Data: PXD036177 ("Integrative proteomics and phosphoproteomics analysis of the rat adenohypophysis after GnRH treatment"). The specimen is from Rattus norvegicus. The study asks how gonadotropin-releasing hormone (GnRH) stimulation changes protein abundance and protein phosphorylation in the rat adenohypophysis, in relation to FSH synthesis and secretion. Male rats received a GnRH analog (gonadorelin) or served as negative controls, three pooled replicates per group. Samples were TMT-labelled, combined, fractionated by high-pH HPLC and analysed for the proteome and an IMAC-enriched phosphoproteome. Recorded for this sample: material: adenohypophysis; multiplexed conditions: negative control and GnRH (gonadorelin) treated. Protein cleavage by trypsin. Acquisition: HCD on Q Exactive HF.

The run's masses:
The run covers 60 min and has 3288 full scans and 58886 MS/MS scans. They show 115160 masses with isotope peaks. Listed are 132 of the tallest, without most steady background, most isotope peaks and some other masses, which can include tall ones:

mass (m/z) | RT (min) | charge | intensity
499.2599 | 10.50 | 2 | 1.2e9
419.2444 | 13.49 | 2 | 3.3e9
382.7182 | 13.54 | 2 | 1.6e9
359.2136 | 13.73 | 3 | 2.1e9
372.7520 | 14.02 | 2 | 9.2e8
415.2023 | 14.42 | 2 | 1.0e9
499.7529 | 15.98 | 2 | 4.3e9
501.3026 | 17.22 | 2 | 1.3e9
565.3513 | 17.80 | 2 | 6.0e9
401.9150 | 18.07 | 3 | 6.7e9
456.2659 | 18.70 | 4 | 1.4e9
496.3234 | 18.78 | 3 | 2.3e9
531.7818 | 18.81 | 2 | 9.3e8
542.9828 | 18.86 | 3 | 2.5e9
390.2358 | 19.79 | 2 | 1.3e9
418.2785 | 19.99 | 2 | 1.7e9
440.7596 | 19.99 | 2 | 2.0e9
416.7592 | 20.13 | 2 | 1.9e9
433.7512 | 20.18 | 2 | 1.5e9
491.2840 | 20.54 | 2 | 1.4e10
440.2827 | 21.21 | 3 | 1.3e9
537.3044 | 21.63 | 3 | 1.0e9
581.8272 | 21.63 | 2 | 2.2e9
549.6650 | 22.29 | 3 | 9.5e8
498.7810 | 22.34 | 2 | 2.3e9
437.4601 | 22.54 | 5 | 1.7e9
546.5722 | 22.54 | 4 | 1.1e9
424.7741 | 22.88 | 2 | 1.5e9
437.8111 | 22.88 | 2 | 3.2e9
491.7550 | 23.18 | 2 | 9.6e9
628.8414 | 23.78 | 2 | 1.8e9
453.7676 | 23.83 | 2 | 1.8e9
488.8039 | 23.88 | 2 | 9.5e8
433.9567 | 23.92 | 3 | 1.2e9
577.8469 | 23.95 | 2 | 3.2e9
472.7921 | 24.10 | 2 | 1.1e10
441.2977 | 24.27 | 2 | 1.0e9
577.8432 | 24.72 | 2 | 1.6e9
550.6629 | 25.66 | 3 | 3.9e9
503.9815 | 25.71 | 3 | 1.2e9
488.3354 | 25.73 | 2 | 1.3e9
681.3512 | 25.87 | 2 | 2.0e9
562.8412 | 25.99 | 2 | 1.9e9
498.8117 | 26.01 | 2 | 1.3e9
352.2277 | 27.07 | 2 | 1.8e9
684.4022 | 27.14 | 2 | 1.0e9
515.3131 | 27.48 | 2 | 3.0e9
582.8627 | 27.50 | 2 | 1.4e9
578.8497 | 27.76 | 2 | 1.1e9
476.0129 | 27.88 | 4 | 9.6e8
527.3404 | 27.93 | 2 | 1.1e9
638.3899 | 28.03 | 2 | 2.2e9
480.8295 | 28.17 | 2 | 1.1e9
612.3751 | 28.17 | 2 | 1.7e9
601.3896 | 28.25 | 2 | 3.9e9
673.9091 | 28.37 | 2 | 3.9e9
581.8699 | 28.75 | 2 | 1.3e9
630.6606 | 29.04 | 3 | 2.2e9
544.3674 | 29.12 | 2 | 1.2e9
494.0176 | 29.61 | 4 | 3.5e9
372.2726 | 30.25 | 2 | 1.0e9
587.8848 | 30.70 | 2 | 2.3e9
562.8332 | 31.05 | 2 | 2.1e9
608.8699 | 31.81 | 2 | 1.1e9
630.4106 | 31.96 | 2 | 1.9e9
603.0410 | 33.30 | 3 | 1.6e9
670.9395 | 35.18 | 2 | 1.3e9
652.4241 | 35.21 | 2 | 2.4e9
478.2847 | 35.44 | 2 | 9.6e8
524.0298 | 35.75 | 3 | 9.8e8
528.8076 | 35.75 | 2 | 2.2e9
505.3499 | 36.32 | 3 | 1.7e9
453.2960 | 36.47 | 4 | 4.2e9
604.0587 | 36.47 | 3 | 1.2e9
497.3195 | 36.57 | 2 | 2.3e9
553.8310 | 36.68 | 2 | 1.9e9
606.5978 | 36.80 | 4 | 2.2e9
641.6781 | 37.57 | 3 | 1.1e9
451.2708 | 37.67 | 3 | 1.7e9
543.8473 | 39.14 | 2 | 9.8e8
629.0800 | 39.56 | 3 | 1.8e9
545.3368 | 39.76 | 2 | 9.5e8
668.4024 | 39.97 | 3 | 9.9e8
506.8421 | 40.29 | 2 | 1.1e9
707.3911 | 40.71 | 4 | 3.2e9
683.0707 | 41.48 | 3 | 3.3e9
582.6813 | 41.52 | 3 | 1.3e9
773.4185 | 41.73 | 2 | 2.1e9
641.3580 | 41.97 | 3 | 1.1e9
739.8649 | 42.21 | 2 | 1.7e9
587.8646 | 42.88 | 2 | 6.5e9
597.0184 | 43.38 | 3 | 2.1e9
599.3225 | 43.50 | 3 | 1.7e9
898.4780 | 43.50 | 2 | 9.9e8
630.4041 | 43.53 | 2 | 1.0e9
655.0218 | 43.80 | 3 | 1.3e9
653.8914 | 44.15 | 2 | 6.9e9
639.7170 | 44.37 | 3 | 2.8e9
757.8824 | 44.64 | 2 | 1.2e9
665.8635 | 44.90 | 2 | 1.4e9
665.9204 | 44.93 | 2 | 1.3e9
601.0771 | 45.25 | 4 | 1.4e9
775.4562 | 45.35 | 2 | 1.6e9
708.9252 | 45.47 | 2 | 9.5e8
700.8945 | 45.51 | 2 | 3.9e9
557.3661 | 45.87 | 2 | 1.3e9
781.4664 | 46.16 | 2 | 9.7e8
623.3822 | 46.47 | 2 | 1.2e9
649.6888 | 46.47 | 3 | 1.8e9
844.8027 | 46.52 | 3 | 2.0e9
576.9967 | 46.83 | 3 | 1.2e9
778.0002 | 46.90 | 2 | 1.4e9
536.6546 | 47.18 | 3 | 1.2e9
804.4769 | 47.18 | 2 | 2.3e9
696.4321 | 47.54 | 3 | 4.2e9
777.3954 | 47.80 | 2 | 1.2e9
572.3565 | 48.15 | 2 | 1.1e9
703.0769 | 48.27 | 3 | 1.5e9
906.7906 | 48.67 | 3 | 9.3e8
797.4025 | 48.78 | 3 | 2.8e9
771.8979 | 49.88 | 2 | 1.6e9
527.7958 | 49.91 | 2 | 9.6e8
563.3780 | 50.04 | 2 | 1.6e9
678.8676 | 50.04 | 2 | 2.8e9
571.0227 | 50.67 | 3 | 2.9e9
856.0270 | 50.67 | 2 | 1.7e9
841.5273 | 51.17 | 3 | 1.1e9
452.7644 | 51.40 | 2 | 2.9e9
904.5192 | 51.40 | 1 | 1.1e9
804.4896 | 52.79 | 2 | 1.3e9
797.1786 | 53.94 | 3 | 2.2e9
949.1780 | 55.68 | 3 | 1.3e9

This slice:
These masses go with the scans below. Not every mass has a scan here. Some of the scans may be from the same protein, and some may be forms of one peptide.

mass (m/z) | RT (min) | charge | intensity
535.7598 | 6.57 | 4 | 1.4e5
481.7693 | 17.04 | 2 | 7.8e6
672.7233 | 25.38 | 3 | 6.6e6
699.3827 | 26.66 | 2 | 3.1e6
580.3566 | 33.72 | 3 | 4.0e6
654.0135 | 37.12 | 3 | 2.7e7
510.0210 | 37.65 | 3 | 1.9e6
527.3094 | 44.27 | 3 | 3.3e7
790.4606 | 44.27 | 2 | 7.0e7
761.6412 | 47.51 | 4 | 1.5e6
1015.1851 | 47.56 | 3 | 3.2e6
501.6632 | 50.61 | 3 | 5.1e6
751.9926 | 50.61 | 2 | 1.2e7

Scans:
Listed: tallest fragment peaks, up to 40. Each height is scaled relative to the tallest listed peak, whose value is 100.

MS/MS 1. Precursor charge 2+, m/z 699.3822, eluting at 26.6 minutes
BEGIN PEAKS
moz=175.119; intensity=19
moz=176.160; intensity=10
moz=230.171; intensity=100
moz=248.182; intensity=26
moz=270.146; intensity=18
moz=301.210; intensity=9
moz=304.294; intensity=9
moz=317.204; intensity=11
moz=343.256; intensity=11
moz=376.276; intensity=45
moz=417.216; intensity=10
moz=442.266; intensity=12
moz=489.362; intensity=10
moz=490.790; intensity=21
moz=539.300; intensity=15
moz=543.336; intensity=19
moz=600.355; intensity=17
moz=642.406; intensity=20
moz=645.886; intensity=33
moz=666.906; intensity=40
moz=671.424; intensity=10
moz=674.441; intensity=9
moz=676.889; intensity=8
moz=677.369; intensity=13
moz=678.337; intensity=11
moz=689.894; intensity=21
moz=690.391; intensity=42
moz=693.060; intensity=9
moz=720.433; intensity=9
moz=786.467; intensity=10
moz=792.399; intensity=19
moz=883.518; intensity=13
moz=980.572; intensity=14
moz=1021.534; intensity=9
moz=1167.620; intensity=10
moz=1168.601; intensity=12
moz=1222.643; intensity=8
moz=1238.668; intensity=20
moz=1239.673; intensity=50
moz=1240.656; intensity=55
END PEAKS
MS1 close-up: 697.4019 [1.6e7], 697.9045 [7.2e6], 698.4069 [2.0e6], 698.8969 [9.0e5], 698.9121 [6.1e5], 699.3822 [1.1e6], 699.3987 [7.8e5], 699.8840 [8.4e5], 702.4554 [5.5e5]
Proposed peptide: (+229.16)-STMEGGVMK(+229.16) (high)
Source protein: 1-phosphatidylinositol 4,5-bisphosphate phosphodiesterase gamma-2 (Plcg2, P24135)
Fragment matches:
m/z 230.171: intact tag
m/z 376.276: y1
m/z 678.337: b4
m/z 317.204: b1
m/z 720.433: y5

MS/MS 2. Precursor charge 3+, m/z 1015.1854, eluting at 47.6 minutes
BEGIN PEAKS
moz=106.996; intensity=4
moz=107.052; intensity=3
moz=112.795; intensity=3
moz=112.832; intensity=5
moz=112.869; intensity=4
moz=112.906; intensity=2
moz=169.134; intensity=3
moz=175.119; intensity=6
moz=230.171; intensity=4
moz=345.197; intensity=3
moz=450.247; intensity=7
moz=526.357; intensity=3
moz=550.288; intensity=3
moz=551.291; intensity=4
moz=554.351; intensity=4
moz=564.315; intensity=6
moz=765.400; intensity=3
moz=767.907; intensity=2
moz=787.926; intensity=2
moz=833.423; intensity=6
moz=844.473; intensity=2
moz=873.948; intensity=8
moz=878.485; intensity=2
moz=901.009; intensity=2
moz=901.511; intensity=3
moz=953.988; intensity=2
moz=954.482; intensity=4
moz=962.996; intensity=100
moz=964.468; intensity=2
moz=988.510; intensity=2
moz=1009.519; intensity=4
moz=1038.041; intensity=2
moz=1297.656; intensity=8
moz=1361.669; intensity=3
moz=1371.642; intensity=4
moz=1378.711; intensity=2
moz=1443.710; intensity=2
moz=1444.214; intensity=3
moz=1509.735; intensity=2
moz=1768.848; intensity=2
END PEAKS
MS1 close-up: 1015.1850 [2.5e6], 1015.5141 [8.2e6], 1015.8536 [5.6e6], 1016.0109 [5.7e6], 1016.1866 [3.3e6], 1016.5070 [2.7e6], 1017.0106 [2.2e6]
Proposed peptide: (+229.16)-DSSVFILGNTDRPDASAVYLQDFQR (high)
Source protein: 1-phosphatidylinositol 4,5-bisphosphate phosphodiesterase gamma-2 (Plcg2, P24135)
Fragment matches:
m/z 873.948: b14^2
m/z 1297.656: y11
m/z 450.247: y3
m/z 175.119: y1
m/z 833.423: y14^2
m/z 1009.519: precursor-NH3^3
m/z 230.171: intact tag
m/z 765.400: b5
m/z 345.197: b1
m/z 878.485: b6
m/z 767.907: b12^2
m/z 1378.711: b11
m/z 1509.735: y13
m/z 988.510: b17^2
m/z 1038.041: b18^2

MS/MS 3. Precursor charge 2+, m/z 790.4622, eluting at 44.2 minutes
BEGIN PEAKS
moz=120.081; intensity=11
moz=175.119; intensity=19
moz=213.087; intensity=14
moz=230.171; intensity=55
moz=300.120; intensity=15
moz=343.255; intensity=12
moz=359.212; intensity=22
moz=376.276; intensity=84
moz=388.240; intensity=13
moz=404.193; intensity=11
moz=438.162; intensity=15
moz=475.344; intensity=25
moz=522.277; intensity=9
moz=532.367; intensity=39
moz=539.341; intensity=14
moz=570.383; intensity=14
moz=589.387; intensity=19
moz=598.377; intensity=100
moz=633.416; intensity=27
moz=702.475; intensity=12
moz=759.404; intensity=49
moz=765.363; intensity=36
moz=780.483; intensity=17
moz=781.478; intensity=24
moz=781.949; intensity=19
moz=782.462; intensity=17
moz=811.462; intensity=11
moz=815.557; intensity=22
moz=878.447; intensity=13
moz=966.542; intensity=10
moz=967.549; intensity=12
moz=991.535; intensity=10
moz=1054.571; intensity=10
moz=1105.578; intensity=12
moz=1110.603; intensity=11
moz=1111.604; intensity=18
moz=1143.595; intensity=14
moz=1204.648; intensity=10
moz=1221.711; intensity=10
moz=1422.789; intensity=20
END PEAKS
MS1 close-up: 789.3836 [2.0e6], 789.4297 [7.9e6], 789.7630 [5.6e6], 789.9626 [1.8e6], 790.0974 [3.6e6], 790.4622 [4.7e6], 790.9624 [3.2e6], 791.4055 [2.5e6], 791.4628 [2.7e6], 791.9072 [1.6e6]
Proposed peptide: (+229.16)-EYQDLLNVK(+229.16) (very high)
Source protein: Vimentin (Vim, P31000) (or a close relative)
Fragment matches:
m/z 376.276: y1
m/z 230.171: intact tag
m/z 765.363: b4
m/z 475.344: y2
m/z 359.212: b1
m/z 815.557: y5
m/z 781.949: precursor-NH3^2
m/z 589.387: y3
m/z 878.447: b5
m/z 1105.578: b7
m/z 702.475: y4
m/z 1221.711: y8
m/z 1204.648: b8
m/z 991.535: b6
m/z 522.277: b2
Another precursor seems to contribute: (+229.16)-GTPIPDSSSALGSGEFTGVK(+229.16), charge 3, m/z 789.10; its peaks: b2 388.240, y3 532.367, b4 598.377, y4 633.416, y5 780.483, y7 966.542, y9 1110.603

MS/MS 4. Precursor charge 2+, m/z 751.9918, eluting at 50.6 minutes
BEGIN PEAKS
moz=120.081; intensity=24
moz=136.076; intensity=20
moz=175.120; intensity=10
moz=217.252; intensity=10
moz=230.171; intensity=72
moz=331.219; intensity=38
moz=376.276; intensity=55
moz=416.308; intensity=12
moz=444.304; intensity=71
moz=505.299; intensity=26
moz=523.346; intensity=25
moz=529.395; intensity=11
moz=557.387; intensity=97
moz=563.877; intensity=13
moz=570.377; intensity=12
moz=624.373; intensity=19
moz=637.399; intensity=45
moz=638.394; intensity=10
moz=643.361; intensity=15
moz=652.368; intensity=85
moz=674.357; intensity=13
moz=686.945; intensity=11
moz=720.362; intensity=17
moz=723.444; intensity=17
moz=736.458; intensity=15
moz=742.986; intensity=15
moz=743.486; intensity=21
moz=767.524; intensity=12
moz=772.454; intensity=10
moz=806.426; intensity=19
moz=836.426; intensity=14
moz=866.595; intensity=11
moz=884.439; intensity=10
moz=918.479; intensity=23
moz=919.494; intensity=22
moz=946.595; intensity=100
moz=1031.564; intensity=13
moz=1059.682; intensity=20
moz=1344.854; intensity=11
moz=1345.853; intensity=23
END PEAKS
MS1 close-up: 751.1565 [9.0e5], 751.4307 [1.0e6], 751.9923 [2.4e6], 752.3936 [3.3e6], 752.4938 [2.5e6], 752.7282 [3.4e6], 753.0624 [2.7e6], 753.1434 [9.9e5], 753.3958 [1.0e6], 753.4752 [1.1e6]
Proposed peptide: (+229.16)-TILPLVNFK(+229.16) (very high)
Source protein: 1-phosphatidylinositol 4,5-bisphosphate phosphodiesterase gamma-2 (Plcg2, P24135)
Fragment matches:
m/z 946.595: y6
m/z 557.387: b3
m/z 230.171: intact tag
m/z 444.304: b2
m/z 376.276: y1
m/z 331.219: b1
m/z 523.346: y2
m/z 120.081: immonium F
m/z 743.486: precursor-H2O^2 13C
m/z 1059.682: y7
m/z 742.986: precursor-H2O^2
m/z 736.458: y4
m/z 767.524: b5
m/z 416.308: a2
m/z 866.595: b6
m/z 529.395: a3

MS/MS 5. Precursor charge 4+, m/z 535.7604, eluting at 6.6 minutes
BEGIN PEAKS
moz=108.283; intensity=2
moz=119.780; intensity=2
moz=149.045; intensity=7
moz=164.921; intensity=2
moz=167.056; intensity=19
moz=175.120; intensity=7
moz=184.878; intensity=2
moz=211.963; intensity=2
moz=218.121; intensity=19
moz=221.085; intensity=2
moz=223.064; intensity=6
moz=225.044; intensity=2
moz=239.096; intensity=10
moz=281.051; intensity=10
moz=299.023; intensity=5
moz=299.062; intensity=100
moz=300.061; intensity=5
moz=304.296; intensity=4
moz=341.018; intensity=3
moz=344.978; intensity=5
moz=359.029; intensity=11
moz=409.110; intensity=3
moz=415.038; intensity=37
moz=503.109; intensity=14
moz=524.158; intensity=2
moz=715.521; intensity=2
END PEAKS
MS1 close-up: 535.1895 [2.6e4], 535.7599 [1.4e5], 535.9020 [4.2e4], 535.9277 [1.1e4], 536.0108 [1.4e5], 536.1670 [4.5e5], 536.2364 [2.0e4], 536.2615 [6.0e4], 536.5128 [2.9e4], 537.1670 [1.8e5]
Proposed peptide: unidentified

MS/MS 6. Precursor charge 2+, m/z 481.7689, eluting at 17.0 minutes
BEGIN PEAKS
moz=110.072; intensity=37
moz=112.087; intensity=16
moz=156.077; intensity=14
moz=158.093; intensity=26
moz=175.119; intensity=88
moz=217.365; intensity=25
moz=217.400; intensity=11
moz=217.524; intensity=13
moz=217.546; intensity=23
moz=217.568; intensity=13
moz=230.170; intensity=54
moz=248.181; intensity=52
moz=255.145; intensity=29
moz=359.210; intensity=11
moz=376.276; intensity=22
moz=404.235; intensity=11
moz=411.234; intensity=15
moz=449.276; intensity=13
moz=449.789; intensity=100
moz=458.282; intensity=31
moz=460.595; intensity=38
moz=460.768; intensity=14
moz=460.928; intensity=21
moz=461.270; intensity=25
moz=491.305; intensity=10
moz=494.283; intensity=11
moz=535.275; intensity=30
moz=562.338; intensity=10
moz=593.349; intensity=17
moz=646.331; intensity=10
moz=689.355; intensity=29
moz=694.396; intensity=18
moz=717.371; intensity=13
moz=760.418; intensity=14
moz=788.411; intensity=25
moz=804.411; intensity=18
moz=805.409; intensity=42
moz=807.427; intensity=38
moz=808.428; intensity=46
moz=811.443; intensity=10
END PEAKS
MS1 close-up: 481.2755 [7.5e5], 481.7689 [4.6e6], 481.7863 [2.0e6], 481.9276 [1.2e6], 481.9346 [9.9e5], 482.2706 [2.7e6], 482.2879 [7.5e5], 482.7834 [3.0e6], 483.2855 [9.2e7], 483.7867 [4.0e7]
Proposed peptide: (+229.16)-SSMPGVR (high)
Source protein: Vimentin (Vim, P31000)
Fragment matches:
m/z 175.119: y1
m/z 230.170: intact tag
m/z 535.275: b3
m/z 689.355: b5
m/z 158.093: y1-NH3
m/z 788.411: b6
m/z 112.087: immonium R-NH3
m/z 411.234: y4-NH3
m/z 404.235: b2
m/z 646.331: y6

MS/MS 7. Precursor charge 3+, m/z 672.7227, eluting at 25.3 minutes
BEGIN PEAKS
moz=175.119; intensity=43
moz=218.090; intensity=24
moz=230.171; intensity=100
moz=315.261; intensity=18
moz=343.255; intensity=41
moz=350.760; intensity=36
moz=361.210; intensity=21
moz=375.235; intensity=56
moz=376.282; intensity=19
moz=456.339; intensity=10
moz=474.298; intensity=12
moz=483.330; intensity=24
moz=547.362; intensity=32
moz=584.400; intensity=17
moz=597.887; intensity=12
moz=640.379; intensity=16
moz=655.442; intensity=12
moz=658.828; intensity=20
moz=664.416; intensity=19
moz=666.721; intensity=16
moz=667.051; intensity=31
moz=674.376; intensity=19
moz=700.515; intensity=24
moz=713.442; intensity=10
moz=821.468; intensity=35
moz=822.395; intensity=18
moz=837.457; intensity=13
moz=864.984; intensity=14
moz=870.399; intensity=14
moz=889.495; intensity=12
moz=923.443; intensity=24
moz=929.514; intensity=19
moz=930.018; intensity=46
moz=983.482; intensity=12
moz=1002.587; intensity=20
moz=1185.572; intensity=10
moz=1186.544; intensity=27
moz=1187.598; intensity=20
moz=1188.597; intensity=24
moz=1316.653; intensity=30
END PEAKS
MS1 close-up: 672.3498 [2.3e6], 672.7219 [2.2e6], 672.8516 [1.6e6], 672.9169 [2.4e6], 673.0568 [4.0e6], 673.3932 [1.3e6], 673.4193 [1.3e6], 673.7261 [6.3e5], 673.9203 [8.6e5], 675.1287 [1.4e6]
Proposed peptide: (+229.16)-LK(+229.16)PPAQTGSTSDSLR (very high)
Source protein: Ashwin (Q5RJT0)
Fragment matches:
m/z 230.171: intact tag
m/z 375.235: y3
m/z 175.119: y1
m/z 343.255: b1
m/z 350.760: b2^2
m/z 821.468: b12^2
m/z 547.362: b6^2
m/z 667.051: precursor-NH3^3
m/z 1316.653: y13
m/z 700.515: b2
m/z 923.443: y9
m/z 483.330: b5^2
m/z 658.828: y13^2
m/z 822.395: y8
m/z 315.261: a1
m/z 666.721: precursor-H2O^3
m/z 864.984: b13^2
m/z 837.457: y14^2
m/z 597.887: b7^2
Another precursor seems to contribute: (+229.16)-IIQEQQK(+229.16), charge 2, m/z 672.92; its peaks: b2 456.339, b3 584.400, b4 713.442, y5 889.495, y6 1002.587

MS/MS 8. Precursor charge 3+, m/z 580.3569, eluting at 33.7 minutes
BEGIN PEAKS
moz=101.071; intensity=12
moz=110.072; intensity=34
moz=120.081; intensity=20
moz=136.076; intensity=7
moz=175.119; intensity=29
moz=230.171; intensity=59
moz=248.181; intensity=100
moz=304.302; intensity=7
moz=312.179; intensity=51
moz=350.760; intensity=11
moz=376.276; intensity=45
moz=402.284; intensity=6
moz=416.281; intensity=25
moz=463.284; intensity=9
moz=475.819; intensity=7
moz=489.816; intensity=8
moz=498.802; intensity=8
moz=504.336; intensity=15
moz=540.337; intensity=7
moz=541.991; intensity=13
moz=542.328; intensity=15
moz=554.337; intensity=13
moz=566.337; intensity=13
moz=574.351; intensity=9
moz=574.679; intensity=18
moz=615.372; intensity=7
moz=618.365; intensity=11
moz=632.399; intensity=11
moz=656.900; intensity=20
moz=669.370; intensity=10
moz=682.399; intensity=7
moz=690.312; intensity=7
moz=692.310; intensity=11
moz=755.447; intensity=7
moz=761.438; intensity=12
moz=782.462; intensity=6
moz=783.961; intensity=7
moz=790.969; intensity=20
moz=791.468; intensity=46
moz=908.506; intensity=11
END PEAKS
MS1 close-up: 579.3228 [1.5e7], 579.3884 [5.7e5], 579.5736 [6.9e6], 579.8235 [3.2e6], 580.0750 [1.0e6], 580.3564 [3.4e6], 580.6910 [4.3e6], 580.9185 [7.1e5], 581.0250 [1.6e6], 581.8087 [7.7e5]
Proposed peptide: (+229.16)-K(+229.16)LMFEQQK(+229.16) (very high)
Source protein: 1-phosphatidylinositol 4,5-bisphosphate phosphodiesterase gamma-2 (Plcg2, P24135)
Fragment matches:
m/z 230.171: intact tag
m/z 376.276: y1
m/z 416.281: b3^2
m/z 120.081: immonium F
m/z 574.679: precursor-NH3^3
m/z 504.336: y2
m/z 554.337: b5^2
m/z 101.071: immonium Q
m/z 761.438: y4
m/z 350.760: b2^2
m/z 908.506: y5
m/z 632.399: y3
m/z 618.365: b6^2
m/z 574.351: precursor-H2O^3
m/z 489.816: b4^2
m/z 682.399: b7^2
m/z 615.372: y3-NH3

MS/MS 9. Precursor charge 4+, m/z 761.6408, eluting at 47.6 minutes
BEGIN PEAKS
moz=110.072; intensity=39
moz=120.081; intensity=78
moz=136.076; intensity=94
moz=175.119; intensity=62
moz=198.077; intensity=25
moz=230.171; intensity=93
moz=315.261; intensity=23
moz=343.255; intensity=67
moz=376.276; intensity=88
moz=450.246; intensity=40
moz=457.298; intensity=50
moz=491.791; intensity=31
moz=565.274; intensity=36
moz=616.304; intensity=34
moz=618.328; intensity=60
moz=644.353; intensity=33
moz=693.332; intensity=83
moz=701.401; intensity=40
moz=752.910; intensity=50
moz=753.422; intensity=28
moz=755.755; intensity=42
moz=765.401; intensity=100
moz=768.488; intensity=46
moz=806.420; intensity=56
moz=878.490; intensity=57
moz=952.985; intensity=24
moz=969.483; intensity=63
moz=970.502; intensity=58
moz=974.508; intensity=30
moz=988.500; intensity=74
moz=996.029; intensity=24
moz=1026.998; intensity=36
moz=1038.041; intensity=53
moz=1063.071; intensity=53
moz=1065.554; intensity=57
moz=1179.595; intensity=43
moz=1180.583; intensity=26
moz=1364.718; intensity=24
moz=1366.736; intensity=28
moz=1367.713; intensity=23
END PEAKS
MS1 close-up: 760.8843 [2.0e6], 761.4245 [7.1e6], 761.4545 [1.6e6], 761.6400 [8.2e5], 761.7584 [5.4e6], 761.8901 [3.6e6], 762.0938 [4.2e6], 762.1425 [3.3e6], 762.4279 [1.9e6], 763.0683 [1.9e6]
The same neutral mass as scan 2, in a different charge state and at about the same time. Shared peaks include scan 2's b5, b6, b17^2, b18^2, y1 and y3.
Proposed peptide: (+229.16)-DSSVFILGNTDRPDASAVYLQDFQR (very high)
Source protein: 1-phosphatidylinositol 4,5-bisphosphate phosphodiesterase gamma-2 (Plcg2, P24135)
Fragment matches:
m/z 765.401: b5
m/z 136.076: immonium Y
m/z 230.171: intact tag
m/z 693.332: y5
m/z 120.081: immonium F
m/z 988.500: b17^2
m/z 969.483: y7
m/z 175.119: y1
m/z 618.328: b4
m/z 878.490: b6
m/z 806.420: y6
m/z 1038.041: b18^2
m/z 450.246: y3
m/z 565.274: y4
m/z 1026.998: y18^2
m/z 952.985: b16^2

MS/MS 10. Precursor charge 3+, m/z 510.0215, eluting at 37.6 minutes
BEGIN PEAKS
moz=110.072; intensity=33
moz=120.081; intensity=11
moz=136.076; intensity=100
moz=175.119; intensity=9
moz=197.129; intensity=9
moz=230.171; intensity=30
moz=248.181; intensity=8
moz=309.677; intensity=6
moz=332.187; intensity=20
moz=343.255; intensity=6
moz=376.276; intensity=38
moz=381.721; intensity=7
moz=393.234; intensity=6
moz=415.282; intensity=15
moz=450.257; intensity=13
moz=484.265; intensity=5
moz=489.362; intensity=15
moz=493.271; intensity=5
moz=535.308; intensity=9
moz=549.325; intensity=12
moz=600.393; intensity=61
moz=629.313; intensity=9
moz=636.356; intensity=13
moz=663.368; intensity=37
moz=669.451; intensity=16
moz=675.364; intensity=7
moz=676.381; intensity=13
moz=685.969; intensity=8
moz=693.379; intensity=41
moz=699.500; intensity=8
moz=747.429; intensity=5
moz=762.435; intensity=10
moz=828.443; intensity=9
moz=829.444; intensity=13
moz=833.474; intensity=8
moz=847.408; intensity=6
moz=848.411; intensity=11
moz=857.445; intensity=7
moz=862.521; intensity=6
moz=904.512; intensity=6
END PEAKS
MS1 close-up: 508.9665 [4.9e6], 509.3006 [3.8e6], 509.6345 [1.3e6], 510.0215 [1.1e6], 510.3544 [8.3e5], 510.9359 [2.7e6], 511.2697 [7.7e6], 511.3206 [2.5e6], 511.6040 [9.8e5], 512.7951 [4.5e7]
Proposed peptide: (+229.16)-K(+229.16)LEPILK(+229.16) (high)
Source protein: Axin interactor, dorsalization-associated protein (Aida, B1WBV1)
Fragment matches:
m/z 376.276: y1
m/z 230.171: intact tag
m/z 489.362: y2
m/z 415.282: b3^2
m/z 699.500: y4

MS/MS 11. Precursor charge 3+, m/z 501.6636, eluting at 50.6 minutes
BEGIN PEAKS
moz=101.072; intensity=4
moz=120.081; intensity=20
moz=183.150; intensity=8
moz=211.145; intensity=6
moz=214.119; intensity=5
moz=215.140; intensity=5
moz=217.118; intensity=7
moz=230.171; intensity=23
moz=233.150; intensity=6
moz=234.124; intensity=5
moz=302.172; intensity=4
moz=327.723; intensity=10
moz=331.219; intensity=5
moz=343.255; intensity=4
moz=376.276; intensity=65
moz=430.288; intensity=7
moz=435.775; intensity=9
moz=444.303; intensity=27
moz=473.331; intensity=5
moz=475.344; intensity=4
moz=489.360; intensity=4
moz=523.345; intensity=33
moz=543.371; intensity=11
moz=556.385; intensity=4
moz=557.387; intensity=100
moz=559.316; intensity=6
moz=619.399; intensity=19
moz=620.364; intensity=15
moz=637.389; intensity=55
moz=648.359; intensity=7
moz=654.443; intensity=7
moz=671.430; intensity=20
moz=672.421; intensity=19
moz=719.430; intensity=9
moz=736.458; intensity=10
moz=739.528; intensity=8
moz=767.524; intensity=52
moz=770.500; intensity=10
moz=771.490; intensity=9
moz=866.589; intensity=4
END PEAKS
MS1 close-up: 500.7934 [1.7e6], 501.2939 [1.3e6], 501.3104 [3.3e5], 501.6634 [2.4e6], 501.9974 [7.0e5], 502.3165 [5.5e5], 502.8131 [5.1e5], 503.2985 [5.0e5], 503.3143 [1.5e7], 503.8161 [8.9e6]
The same neutral mass as scan 4, in a different charge state and at about the same time. Shared peaks include that scan's b1, b2, b3, b5, b6, y1, y2 and y4.
Proposed peptide: (+229.16)-TILPLVNFK(+229.16) (very high)
Source protein: 1-phosphatidylinositol 4,5-bisphosphate phosphodiesterase gamma-2 (Plcg2, P24135)
Fragment matches:
m/z 557.387: b3
m/z 376.276: y1
m/z 637.389: y3
m/z 767.524: b5
m/z 523.345: y2
m/z 444.303: b2
m/z 230.171: intact tag
m/z 120.081: immonium F
m/z 620.364: y3-NH3
m/z 736.458: y4
m/z 719.430: y4-NH3
m/z 739.528: a5
m/z 183.150: internal LP-CO
m/z 654.443: b4
m/z 211.145: internal LP
m/z 331.219: b1
m/z 214.119: internal VN
m/z 866.589: b6

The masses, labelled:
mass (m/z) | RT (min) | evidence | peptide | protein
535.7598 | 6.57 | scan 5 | unlabelled | -
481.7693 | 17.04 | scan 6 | (+229.16)-SSMPGVR | Vim
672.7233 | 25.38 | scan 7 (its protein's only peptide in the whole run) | (+229.16)-LK(+229.16)PPAQTGSTSDSLR | Ashwin (Q5RJT0) (rests on one peptide)
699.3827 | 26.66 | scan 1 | (+229.16)-STMEGGVMK(+229.16) | Plcg2
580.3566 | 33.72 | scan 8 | (+229.16)-K(+229.16)LMFEQQK(+229.16) | Plcg2
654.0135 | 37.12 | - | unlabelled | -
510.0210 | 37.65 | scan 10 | (+229.16)-K(+229.16)LEPILK(+229.16) | Aida
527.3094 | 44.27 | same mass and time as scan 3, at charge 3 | (+229.16)-EYQDLLNVK(+229.16) | Vim (or a close relative)
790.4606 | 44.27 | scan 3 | (+229.16)-EYQDLLNVK(+229.16) | Vim (or a close relative)
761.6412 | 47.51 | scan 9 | (+229.16)-DSSVFILGNTDRPDASAVYLQDFQR | Plcg2
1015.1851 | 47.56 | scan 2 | (+229.16)-DSSVFILGNTDRPDASAVYLQDFQR | Plcg2
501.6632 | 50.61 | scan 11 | (+229.16)-TILPLVNFK(+229.16) | Plcg2
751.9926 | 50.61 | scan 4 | (+229.16)-TILPLVNFK(+229.16) | Plcg2

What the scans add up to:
- Scans 1, 2, 4, 8, 9 and 11: 4 peptides of 1-phosphatidylinositol 4,5-bisphosphate phosphodiesterase gamma-2 (Plcg2, P24135). These scans cover residues 168-176, 208-215, 224-248 and 590-598 of its 1265 residues.
- Scans 3 and 6: 2 peptides of Vimentin (Vim, P31000). These scans cover residues 72-78 and 382-390 of its 466 residues. 1 of the peptides could also come from a close relative.